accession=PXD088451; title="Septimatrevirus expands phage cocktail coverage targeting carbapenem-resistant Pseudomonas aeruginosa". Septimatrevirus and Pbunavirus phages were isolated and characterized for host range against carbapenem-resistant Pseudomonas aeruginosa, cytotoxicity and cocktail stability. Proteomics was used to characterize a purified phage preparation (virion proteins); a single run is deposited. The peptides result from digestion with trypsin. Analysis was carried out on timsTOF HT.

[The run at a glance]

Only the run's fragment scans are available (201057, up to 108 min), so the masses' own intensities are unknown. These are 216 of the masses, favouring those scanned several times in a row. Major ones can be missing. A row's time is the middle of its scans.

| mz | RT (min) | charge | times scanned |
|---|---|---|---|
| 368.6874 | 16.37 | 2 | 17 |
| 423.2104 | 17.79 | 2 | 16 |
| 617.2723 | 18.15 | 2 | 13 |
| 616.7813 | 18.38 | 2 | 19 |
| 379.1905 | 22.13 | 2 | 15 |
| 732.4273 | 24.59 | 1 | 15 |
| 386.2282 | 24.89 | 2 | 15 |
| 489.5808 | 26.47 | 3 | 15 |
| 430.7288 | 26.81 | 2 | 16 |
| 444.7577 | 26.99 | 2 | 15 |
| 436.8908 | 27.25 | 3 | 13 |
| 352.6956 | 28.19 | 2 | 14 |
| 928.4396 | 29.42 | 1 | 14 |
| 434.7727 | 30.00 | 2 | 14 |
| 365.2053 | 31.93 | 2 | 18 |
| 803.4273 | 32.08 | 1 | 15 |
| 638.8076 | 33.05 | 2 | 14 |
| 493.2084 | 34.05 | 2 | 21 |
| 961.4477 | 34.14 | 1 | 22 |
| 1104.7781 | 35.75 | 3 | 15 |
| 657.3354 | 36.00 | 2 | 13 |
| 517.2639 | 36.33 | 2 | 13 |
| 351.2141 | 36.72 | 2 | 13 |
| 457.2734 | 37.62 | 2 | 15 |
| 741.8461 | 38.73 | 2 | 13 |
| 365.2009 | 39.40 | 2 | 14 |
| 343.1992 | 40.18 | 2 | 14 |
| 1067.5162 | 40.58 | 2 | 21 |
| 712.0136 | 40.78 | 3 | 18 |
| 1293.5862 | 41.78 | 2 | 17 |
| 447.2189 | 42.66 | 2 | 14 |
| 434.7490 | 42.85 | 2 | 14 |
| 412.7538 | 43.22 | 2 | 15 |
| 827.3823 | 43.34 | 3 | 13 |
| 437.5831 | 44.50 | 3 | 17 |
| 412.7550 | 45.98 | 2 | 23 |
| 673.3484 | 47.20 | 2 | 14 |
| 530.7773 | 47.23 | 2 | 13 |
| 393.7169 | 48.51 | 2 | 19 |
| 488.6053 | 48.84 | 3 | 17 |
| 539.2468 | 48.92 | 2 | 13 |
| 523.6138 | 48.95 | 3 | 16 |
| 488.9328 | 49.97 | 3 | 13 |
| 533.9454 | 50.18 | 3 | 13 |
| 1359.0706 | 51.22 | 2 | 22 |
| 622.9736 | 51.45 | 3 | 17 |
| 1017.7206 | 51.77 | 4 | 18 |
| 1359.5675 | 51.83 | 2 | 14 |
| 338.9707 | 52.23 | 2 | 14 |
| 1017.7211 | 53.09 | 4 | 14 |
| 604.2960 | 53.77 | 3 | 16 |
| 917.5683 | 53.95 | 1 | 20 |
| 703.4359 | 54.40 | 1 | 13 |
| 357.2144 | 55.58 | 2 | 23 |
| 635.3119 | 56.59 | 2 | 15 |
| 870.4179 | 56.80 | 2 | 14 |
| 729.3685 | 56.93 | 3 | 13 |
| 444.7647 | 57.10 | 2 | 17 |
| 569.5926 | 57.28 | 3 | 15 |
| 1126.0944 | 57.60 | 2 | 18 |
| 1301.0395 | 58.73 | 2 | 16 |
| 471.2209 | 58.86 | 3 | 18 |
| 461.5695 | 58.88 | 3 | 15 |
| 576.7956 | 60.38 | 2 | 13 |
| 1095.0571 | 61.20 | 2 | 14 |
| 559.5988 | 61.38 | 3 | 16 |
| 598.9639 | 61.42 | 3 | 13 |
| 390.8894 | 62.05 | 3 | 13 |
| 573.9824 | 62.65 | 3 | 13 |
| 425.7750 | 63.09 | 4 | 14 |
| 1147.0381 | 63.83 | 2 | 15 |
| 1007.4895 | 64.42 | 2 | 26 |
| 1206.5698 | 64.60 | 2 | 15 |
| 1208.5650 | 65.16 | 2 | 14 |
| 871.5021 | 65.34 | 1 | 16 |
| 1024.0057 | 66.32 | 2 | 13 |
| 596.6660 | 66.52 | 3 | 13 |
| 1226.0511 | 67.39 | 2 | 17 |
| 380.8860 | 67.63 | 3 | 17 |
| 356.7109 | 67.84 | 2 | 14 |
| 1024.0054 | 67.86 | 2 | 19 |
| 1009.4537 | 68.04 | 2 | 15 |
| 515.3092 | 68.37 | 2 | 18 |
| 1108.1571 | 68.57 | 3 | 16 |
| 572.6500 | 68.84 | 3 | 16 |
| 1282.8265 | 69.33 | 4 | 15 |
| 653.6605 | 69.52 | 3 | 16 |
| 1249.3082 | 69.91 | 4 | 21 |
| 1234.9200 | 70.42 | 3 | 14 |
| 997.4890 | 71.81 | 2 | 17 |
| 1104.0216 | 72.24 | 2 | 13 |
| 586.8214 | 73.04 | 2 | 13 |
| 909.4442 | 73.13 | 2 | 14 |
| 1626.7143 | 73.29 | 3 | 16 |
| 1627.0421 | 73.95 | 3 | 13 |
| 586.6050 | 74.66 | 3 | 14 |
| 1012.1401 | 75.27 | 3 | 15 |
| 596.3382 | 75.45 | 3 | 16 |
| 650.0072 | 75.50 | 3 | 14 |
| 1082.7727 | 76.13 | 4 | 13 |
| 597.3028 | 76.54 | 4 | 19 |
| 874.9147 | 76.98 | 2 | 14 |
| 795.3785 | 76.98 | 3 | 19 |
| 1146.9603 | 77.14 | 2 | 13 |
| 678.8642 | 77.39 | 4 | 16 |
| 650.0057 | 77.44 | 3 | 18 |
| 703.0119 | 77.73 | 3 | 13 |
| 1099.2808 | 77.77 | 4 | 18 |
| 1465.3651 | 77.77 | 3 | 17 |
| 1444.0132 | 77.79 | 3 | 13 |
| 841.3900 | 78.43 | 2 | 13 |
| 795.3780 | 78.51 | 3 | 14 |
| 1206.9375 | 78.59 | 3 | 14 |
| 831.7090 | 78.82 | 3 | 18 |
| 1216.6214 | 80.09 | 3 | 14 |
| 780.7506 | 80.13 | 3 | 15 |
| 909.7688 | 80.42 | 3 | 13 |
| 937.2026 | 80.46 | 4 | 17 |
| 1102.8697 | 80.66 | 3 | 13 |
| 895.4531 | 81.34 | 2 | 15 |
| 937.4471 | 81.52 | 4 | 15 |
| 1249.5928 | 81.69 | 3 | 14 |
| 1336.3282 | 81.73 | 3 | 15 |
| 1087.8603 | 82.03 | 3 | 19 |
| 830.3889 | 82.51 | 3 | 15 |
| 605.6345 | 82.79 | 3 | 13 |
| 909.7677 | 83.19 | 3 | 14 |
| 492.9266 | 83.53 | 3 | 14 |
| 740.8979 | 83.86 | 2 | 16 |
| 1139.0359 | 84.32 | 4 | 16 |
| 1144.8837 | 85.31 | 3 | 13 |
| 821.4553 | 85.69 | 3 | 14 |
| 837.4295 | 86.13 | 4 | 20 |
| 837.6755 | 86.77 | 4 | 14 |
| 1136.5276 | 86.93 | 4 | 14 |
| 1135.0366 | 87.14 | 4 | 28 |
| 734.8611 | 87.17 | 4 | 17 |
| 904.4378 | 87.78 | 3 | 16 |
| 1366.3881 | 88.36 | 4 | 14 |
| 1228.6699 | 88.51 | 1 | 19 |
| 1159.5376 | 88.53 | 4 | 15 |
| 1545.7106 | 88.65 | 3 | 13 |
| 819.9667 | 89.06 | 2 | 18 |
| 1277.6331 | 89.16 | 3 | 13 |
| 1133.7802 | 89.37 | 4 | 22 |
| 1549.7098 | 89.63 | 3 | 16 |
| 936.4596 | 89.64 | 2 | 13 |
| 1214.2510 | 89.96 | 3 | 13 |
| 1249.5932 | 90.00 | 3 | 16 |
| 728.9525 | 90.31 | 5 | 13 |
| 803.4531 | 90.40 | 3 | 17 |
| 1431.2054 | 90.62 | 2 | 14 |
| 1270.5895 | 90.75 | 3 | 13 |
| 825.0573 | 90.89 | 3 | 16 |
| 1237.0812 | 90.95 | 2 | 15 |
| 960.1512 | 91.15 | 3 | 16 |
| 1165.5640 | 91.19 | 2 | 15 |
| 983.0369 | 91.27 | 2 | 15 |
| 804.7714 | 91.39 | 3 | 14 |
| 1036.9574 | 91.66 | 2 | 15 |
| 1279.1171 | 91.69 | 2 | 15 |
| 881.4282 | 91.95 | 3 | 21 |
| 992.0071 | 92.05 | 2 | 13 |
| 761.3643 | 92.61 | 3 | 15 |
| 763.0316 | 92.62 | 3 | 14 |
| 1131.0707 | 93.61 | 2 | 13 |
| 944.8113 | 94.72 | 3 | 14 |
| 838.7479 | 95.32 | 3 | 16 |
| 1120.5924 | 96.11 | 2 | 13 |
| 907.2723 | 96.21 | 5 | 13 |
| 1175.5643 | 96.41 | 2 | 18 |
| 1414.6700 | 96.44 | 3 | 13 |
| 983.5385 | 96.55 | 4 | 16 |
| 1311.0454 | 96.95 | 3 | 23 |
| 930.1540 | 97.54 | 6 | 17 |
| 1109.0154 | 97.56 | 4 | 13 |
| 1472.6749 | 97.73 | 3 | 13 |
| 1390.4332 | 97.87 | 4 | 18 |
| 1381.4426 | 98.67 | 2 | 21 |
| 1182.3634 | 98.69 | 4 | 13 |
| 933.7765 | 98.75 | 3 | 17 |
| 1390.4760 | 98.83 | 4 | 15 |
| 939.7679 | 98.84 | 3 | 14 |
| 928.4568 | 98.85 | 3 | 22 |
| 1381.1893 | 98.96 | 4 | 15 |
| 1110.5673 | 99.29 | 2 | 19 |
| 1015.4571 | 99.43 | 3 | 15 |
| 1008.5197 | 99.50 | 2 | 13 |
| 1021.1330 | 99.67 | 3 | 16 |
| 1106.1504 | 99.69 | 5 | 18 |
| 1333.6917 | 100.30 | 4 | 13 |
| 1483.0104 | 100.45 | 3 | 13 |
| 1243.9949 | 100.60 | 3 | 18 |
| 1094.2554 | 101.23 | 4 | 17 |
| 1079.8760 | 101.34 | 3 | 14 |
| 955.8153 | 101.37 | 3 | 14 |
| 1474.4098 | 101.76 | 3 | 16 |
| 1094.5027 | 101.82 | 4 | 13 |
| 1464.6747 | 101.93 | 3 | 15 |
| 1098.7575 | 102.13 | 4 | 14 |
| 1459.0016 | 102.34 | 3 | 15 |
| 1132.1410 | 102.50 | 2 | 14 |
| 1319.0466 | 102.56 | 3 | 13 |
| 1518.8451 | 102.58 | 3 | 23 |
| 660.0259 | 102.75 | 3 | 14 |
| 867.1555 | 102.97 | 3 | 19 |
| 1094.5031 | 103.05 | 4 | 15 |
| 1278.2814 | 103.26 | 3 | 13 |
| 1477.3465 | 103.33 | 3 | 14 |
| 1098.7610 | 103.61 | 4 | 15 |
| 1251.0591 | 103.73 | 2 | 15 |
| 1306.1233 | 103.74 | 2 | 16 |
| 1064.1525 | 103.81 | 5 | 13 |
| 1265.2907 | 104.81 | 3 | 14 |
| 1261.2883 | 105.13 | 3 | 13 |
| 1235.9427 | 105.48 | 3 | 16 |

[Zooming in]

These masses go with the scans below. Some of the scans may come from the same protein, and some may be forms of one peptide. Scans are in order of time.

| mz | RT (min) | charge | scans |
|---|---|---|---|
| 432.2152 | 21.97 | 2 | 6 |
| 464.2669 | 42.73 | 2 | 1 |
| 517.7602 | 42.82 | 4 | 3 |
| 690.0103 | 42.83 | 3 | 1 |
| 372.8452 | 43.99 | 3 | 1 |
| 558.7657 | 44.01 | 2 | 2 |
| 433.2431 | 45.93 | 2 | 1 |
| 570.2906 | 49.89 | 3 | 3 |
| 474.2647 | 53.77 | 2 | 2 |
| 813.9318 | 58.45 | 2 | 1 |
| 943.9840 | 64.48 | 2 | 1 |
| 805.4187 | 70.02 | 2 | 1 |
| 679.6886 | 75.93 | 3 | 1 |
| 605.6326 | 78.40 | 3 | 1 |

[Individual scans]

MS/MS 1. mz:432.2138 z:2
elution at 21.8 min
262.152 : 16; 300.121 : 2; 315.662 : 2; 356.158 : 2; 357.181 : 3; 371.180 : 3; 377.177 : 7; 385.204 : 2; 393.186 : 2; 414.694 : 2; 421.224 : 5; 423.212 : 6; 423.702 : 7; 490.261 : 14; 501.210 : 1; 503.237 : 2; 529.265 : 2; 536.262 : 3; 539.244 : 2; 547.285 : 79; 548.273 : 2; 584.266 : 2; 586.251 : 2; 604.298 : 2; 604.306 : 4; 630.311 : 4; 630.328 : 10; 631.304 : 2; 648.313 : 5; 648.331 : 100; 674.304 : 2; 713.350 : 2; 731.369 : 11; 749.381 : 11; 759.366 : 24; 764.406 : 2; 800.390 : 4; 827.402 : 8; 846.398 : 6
Matched peaks: 262.152 y(2), 377.177 y(3), 490.261 y(4), 547.285 y(5), 648.331 y(6), 749.381 y(7), 529.265 y(5)-H2O, 630.328 y(6)-H2O, 631.304 y(6)-NH3, 315.662 y(6)-H2O^2, 731.369 y(7)-H2O, 300.121 b(3)-NH3, 356.158 b(4)-H2O, 584.266 b(6)-H2O, 423.212 parent-H2O^2, 423.702 parent-NH3^2
ID: NTTGLDSR
Estimated confidence: 99%
Competing matches: n/a

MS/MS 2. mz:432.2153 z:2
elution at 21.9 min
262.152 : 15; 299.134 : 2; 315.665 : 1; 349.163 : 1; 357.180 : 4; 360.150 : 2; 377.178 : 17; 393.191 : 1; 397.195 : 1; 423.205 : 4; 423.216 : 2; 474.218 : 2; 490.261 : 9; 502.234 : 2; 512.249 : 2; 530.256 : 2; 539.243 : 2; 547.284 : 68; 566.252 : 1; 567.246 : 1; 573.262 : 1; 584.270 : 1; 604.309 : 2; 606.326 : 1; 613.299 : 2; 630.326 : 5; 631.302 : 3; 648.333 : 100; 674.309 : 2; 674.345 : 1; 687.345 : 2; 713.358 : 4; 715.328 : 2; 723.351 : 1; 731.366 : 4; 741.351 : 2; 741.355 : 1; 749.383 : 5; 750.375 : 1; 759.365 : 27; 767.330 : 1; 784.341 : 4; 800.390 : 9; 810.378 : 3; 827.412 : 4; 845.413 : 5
Same precursor as scan 1 and at about the same time. The peaks in common include scan 1's y(2), y(3), y(4), y(5), y(6) and y(7).
Matched peaks: 262.152 y(2), 377.178 y(3), 490.261 y(4), 547.284 y(5), 648.333 y(6), 749.383 y(7), 360.150 y(3)-NH3, 530.256 y(5)-NH3, 630.326 y(6)-H2O, 631.302 y(6)-NH3, 315.665 y(6)-H2O^2, 731.366 y(7)-H2O, 299.134 b(3)-H2O, 584.270 b(6)-H2O, 423.205 parent-H2O^2
ID: NTTGLDSR
Estimated confidence: 99%
Competing matches: n/a

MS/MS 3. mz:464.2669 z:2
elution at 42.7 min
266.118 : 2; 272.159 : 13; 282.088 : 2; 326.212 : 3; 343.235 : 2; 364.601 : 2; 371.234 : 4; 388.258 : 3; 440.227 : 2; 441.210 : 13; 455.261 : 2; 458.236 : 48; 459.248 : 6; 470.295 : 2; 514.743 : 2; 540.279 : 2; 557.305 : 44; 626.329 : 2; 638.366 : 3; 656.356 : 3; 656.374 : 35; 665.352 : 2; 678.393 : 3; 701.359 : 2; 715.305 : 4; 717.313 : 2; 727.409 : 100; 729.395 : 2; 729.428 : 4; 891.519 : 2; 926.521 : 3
Matched peaks: 458.236 y(4), 557.305 y(5), 656.374 y(6), 727.409 y(7), 272.159 b(3), 371.234 b(4), 470.295 b(5), 440.227 y(4)-H2O, 441.210 y(4)-NH3, 540.279 y(5)-NH3, 638.366 y(6)-H2O, 678.393 b(7)-H2O, 343.235 a(4), 455.261 parent-H2O^2
ID: SIAVVPEGR
Estimated confidence: 99%
Competing matches: n/a

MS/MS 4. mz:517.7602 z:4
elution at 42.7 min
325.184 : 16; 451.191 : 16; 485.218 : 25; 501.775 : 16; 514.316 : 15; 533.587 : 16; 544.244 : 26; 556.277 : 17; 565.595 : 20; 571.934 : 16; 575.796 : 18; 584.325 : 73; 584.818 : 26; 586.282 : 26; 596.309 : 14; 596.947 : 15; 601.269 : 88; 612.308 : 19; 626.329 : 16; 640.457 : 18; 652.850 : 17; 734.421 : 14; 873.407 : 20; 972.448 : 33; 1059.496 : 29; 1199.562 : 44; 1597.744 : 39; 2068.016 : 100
Matched peaks: 584.325 y(10)^2, 652.850 y(11)^2, 601.269 b(5), 451.191 b(7)^2, 1199.562 b(10), 1597.744 b(13), 565.595 b(14)^3, 575.796 y(10)-NH3^2, 2068.016 parent
ID: RNQSDYHANLHFNPQVK
Estimated confidence: 90%
Competing matches: n/a

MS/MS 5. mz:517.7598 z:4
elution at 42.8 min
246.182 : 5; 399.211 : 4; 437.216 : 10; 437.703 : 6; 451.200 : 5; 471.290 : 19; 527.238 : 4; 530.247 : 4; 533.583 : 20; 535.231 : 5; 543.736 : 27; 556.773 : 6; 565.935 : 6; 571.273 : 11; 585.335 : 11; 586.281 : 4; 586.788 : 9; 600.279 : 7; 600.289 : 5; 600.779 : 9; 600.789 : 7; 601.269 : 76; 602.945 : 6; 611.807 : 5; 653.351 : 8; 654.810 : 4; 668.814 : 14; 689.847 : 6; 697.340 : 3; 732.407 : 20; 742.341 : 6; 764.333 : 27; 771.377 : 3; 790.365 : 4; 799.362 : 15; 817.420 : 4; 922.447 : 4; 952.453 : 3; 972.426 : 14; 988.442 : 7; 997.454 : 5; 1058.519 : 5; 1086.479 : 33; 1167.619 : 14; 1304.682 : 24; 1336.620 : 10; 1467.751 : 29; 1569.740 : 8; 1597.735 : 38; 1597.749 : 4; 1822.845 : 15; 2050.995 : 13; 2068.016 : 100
Same precursor as scan 4 and at about the same time. Recurring here: scan 4's b(5), b(7)^2 and b(13).
Matched peaks: 246.182 y(2), 471.290 y(4), 585.335 y(5), 732.407 y(6), 1167.619 y(10), 1304.682 y(11), 1467.751 y(12), 399.211 b(3), 601.269 b(5), 764.333 b(6), 451.200 b(7)^2, 972.426 b(8), 1086.479 b(9), 543.736 b(9)^2, 600.279 b(10)^2, 1336.620 b(11), 668.814 b(11)^2, 742.341 b(12)^2, 1597.735 b(13), 799.362 b(13)^2, 1822.845 b(15), 535.231 b(9)-NH3^2, 790.365 b(13)-H2O^2, 952.453 b(16)-H2O^2, 1569.740 a(13), 2068.016 parent, 600.779 b(10)^2 M+1
ID: RNQSDYHANLHFNPQVK
Estimated confidence: 99%
Competing matches: n/a

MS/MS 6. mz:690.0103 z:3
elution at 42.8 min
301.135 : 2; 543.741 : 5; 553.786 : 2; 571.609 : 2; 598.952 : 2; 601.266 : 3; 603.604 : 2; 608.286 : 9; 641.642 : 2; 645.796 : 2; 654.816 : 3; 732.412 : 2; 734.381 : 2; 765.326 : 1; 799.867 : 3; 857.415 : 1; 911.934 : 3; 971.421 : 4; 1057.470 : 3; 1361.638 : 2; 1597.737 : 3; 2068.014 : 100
The same neutral mass as scan 5, in a different charge state and at about the same time. Shared peaks include scan 5's b(5), b(9)^2, b(13) and y(6).
Matched peaks: 732.412 y(6), 734.381 y(12)^2, 601.266 b(5), 301.135 b(5)^2, 543.741 b(9)^2, 1597.737 b(13), 911.934 b(15)^2, 2068.014 parent
ID: RNQSDYHANLHFNPQVK
Estimated confidence: 90%
Competing matches: n/a

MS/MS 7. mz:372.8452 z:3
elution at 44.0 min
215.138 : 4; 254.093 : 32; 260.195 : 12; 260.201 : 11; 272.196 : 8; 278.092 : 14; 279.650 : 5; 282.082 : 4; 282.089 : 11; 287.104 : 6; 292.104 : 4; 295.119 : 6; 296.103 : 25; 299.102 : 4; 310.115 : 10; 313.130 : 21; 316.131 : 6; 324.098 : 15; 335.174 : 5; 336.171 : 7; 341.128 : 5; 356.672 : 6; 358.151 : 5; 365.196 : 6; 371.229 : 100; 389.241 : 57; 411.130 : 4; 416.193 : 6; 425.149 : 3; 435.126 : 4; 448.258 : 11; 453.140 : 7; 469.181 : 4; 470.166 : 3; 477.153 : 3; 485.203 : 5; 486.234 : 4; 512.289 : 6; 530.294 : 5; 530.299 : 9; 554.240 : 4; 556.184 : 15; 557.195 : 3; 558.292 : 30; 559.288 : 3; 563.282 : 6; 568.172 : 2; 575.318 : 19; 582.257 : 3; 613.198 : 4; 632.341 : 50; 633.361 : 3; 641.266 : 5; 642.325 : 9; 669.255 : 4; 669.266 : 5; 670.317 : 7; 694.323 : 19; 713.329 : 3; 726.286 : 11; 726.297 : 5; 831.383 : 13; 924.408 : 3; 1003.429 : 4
Matched peaks: 335.174 y(3), 448.258 y(4), 563.282 y(5), 694.323 y(6), 831.383 y(7), 416.193 y(7)^2, 1003.429 y(9), 554.240 b(5), 669.266 b(6), 641.266 a(6)
ID: IGDHMDIGMK
Estimated confidence: 90%
Competing matches: n/a

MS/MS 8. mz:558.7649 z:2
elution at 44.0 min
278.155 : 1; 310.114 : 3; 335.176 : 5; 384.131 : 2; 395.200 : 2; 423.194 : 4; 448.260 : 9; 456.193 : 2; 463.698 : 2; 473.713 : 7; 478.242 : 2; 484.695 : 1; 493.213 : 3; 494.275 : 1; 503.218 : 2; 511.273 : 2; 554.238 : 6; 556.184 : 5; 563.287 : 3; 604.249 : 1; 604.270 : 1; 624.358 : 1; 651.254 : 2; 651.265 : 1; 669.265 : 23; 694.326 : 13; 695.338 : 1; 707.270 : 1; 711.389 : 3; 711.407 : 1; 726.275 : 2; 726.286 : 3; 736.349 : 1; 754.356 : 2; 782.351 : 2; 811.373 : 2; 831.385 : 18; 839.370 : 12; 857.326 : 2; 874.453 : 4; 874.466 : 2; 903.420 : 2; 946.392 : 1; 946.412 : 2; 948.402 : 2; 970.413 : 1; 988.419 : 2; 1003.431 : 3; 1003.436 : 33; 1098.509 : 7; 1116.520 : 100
The same neutral mass as scan 7, at another charge and at about the same time. Shared peaks include scan 7's b(5), b(6), y(3), y(4), y(5), y(6), y(7) and y(9).
Matched peaks: 278.155 y(2), 335.176 y(3), 448.260 y(4), 563.287 y(5), 694.326 y(6), 831.385 y(7), 946.412 y(8), 473.713 y(8)^2, 1003.436 y(9), 423.194 b(4), 554.238 b(5), 669.265 b(6), 782.351 b(7), 839.370 b(8), 970.413 b(9), 493.213 y(9)-H2O^2, 651.254 b(6)-H2O, 754.356 a(7), 811.373 a(8), 1116.520 parent, 310.114 int GDH, 384.131 int DHM
ID: IGDHMDIGMK
Estimated confidence: 99%
Competing matches: n/a

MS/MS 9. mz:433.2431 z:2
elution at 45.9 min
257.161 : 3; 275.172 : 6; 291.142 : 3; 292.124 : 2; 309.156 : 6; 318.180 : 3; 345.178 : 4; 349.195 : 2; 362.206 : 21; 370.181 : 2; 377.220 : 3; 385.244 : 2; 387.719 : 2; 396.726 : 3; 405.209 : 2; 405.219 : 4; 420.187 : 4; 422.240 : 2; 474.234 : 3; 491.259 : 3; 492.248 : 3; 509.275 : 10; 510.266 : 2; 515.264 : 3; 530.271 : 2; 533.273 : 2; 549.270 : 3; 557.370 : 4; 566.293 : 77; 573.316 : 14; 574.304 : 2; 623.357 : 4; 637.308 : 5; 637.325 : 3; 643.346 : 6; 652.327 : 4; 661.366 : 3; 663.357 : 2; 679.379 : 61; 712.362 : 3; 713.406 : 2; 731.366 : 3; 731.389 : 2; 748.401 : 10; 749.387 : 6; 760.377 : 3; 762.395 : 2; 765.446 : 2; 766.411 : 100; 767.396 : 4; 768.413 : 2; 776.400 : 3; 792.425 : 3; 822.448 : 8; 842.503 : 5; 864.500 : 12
Matched peaks: 275.172 y(2), 362.206 y(3), 509.275 y(4), 566.293 y(5), 679.379 y(6), 766.411 y(7), 257.161 y(2)-H2O, 345.178 y(3)-NH3, 491.259 y(4)-H2O, 492.248 y(4)-NH3, 549.270 y(5)-NH3, 661.366 y(6)-H2O, 748.401 y(7)-H2O, 749.387 y(7)-NH3, 318.180 int LGF, 420.187 int GFSQ
ID: VSLGFSQK
Estimated confidence: 99%
Competing matches: n/a

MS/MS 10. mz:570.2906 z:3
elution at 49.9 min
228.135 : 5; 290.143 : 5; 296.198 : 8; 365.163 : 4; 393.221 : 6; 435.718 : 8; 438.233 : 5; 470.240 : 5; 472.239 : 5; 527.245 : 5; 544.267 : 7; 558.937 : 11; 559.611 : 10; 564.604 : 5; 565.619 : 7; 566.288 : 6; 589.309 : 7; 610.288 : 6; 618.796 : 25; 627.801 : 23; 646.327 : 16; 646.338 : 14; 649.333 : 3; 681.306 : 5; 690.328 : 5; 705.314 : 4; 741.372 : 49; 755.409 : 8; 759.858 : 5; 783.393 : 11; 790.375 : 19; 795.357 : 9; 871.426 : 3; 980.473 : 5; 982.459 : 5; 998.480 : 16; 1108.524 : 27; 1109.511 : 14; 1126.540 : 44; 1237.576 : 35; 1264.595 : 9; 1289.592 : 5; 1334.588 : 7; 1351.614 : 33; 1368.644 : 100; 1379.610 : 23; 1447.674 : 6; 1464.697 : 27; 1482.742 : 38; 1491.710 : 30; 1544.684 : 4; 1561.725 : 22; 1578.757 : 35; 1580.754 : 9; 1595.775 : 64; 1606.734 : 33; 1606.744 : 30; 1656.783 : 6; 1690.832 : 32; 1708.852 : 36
Matched peaks: 290.143 y(2), 589.309 y(4), 646.327 y(5), 783.393 y(6), 435.718 y(7)^2, 998.480 y(8), 1126.540 y(9), 627.801 y(10)^2, 1368.644 y(11), 741.372 y(12)^2, 1595.775 y(13), 228.135 b(2), 980.473 y(8)-H2O, 1108.524 y(9)-H2O, 1109.511 y(9)-NH3, 1237.576 y(10)-NH3, 618.796 y(10)-H2O^2, 1351.614 y(11)-NH3, 1464.697 y(12)-NH3, 1578.757 y(13)-NH3, 438.233 b(4)-NH3, 566.288 b(5)-NH3, 1289.592 b(11)-NH3, 564.604 parent-NH3^3, 1708.852 parent, 470.240 int NLNQ
ID: LNLNQQQSHGWIDR
Estimated confidence: 99%
Competing matches: n/a

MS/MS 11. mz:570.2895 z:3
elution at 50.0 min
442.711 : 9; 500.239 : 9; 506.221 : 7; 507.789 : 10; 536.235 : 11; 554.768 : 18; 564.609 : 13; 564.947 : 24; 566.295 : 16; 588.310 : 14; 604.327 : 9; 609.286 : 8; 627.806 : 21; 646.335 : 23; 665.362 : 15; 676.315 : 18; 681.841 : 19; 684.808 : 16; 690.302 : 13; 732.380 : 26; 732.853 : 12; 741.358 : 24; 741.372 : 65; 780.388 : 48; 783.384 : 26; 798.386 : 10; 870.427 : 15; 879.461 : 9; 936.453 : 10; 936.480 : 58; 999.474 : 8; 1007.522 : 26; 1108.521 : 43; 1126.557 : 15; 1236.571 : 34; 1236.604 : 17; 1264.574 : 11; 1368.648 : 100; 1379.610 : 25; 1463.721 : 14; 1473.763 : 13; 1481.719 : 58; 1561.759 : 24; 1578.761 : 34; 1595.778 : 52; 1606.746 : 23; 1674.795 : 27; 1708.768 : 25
The same precursor as scan 10 and at about the same time. The peaks in common include that scan's y(5), y(9), y(10)^2, y(11), y(12)^2 and y(13).
Matched peaks: 646.335 y(5), 870.427 y(7), 1126.557 y(9), 627.806 y(10)^2, 1368.648 y(11), 1481.719 y(12), 741.372 y(12)^2, 1595.778 y(13), 798.386 y(13)^2, 554.768 y(9)-H2O^2, 1236.604 y(10)-H2O, 676.315 y(11)-NH3^2, 1463.721 y(12)-H2O, 732.853 y(12)-NH3^2, 1578.761 y(13)-NH3, 566.295 b(5)-NH3
ID: LNLNQQQSHGWIDR
Estimated confidence: 99%
Competing matches: n/a
Apparently also in the isolation window: MAGVDVGSFQK (2+), giving 665.362 y(6), 780.388 y(7), 879.461 y(8), 936.480 y(9), 1007.522 y(10)

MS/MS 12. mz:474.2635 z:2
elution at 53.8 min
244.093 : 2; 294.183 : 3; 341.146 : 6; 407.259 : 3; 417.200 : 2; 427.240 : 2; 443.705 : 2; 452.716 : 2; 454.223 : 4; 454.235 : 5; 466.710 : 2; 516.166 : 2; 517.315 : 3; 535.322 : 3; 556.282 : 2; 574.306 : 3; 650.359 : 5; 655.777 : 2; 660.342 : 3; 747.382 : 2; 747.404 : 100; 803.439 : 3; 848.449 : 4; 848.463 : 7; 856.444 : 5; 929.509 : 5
Matched peaks: 294.183 y(2), 407.259 y(3), 535.322 y(4), 650.359 y(5), 747.404 y(6), 848.449 y(7), 517.315 y(4)-H2O, 244.093 int DQ, 341.146 int PDQ
ID: VTPDQIFK
Estimated confidence: 99%
Competing matches: n/a

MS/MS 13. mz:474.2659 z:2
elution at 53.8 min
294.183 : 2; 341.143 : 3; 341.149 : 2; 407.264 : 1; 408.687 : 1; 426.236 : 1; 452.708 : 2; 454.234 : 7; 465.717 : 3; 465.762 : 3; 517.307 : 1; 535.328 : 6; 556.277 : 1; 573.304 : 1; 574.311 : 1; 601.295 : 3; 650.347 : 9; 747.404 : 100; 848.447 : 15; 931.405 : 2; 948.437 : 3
Same precursor as scan 12 and at about the same time. Shared peaks include scan 12's y(2), y(3), y(4), y(5), y(6) and y(7).
Matched peaks: 294.183 y(2), 407.264 y(3), 535.328 y(4), 650.347 y(5), 747.404 y(6), 848.447 y(7), 341.143 int PDQ, 601.295 int PDQIF
ID: VTPDQIFK
Estimated confidence: 99%
Competing matches: n/a

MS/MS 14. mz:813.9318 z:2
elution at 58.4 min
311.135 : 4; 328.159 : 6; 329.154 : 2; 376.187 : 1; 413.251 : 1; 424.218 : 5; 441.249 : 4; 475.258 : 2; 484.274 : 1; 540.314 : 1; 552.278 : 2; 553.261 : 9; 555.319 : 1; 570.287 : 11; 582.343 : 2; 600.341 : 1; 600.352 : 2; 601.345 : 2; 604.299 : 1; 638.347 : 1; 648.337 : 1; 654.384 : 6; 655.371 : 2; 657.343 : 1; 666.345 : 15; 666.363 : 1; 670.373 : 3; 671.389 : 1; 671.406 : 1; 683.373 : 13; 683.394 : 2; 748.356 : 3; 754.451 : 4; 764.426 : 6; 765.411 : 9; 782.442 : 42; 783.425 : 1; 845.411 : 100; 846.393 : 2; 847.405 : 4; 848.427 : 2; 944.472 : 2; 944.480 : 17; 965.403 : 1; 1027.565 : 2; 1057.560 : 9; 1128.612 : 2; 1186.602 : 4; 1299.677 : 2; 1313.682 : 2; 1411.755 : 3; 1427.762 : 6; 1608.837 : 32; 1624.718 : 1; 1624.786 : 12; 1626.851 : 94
Matched peaks: 376.187 y(4), 475.258 y(5), 604.299 y(6), 748.356 y(8), 845.411 y(9), 944.480 y(10), 1057.560 y(11), 1186.602 y(12), 1299.677 y(13), 1427.762 y(14), 328.159 b(3), 441.249 b(4), 570.287 b(5), 683.373 b(6), 782.442 b(7), 311.135 b(3)-NH3, 424.218 b(4)-NH3, 552.278 b(5)-H2O, 553.261 b(5)-NH3, 666.345 b(6)-NH3, 764.426 b(7)-H2O, 765.411 b(7)-NH3, 413.251 a(4), 655.371 a(6), 484.274 int QLEL
ID: QAQLELVPGSEVGGSR
Estimated confidence: 99%
Competing matches: n/a

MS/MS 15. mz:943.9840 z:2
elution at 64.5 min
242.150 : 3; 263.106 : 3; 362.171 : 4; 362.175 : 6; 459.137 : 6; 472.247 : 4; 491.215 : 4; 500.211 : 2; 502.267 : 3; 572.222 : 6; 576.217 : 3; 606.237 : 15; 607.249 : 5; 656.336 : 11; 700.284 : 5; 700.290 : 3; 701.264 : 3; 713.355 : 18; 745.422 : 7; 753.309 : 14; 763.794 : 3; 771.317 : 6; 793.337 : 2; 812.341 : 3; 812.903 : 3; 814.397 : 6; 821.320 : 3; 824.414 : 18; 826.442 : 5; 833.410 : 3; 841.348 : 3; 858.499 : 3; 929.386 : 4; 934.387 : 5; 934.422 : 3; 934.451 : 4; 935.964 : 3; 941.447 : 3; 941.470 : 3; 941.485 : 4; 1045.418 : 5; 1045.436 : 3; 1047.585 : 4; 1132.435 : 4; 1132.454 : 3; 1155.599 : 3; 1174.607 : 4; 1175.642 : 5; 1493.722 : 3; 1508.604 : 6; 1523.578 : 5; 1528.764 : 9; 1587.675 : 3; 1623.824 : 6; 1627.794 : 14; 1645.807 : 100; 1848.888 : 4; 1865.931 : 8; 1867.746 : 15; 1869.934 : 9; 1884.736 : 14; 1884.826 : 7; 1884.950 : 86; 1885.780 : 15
Matched peaks: 472.247 y(4), 656.336 y(6), 713.355 y(7), 826.442 y(8), 941.470 y(9), 1155.599 y(11), 1645.807 y(15), 242.150 b(2), 502.267 b(4), 833.410 b(7), 1174.607 b(10), 1627.794 y(15)-H2O, 814.397 y(15)-H2O^2, 362.171 int PYT, 491.215 int PYTE
ID: LQPYTETIDLGPSPEAR
Estimated confidence: 99%
Competing matches: n/a

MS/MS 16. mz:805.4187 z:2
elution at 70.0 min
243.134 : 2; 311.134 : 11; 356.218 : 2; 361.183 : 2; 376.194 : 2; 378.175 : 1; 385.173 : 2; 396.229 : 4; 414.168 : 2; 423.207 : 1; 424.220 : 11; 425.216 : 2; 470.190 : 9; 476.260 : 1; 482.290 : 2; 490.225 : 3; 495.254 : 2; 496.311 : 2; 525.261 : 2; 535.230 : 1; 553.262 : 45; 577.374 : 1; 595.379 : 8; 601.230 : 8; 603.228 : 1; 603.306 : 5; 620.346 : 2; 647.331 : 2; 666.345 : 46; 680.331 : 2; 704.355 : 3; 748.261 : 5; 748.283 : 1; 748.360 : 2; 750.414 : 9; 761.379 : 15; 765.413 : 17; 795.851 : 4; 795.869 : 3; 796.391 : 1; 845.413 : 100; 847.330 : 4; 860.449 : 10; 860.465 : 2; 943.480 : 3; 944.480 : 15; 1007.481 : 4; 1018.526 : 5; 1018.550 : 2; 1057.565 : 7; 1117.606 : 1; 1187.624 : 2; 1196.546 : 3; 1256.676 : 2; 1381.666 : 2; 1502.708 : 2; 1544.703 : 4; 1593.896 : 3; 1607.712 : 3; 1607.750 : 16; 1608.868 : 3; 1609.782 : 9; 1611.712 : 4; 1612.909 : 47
Compared with scan 14, this peptide measures about 17.03 Da lighter. Recurring here: scan 14's y(4), y(8), y(9), y(10) and y(11). Moved by the same mass: scan 14's b(3) to 311.134, b(4) to 424.220, b(5) to 553.262, b(6) to 666.345, b(7) to 765.413.
Matched peaks: 376.194 y(4), 748.360 y(8), 845.413 y(9), 423.207 y(9)^2, 944.480 y(10), 1057.565 y(11), 311.134 b(3), 424.220 b(4), 553.262 b(5), 666.345 b(6), 765.413 b(7), 243.134 int LE, 356.218 int LEL
ID: (pyro)-QAQLELVPGSEVGGSR
Estimated confidence: 90%
Competing matches: n/a

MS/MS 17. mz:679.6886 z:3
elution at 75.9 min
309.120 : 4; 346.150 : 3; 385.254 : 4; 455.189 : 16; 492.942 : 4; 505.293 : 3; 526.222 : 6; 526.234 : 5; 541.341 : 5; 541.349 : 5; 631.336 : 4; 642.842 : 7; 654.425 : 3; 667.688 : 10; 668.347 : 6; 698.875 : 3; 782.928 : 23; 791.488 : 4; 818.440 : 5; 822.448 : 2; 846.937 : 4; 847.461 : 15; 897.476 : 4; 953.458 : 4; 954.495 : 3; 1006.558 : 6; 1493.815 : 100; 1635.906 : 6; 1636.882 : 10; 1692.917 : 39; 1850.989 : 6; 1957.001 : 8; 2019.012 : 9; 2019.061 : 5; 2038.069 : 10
Matched peaks: 385.254 y(3), 541.349 y(5), 654.425 y(6), 791.488 y(7), 698.875 y(12)^2, 1493.815 y(13), 782.928 y(14)^2, 1635.906 y(15), 818.440 y(15)^2, 1692.917 y(16), 897.476 y(17)^2, 1850.989 y(18), 954.495 y(19)^2, 455.189 b(6)-H2O, 526.222 b(7)-H2O
ID: EGGTGAAPLEFTDHIGVPLR
Estimated confidence: 99%
Competing matches: n/a

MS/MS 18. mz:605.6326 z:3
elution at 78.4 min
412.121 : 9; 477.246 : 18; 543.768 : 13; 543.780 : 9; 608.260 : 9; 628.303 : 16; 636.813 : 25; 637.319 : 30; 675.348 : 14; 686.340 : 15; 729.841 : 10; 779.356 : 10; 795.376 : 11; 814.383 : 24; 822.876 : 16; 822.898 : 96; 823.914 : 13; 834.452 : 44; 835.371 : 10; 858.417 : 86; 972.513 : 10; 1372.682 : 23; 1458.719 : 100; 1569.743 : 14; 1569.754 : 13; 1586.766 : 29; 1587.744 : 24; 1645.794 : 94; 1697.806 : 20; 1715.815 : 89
Matched peaks: 477.246 y(4), 834.452 y(7), 543.768 y(9)^2, 636.813 y(10)^2, 686.340 y(11)^2, 1458.719 y(12), 1587.744 y(13), 822.898 y(14)^2, 1715.815 y(15), 858.417 y(15)^2, 628.303 y(10)-NH3^2, 1569.754 y(13)-H2O, 814.383 y(14)-NH3^2, 1697.806 y(15)-H2O, 637.319 y(10)^2 M+1
ID: VAGESVWDHPFLWGSK
Estimated confidence: 99%
Competing matches: n/a

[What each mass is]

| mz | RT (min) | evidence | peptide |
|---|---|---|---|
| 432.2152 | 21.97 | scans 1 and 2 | NTTGLDSR |
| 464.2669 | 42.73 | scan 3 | SIAVVPEGR |
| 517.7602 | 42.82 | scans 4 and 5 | RNQSDYHANLHFNPQVK |
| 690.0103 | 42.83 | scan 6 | RNQSDYHANLHFNPQVK |
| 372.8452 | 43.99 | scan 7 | IGDHMDIGMK |
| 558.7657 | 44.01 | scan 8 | IGDHMDIGMK |
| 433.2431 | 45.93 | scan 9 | VSLGFSQK |
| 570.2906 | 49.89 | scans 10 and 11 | LNLNQQQSHGWIDR |
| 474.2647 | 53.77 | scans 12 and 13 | VTPDQIFK |
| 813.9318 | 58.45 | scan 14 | QAQLELVPGSEVGGSR |
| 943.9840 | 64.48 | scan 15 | LQPYTETIDLGPSPEAR |
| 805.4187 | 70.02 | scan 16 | (pyro)-QAQLELVPGSEVGGSR |
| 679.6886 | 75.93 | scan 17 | EGGTGAAPLEFTDHIGVPLR |
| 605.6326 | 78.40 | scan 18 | VAGESVWDHPFLWGSK |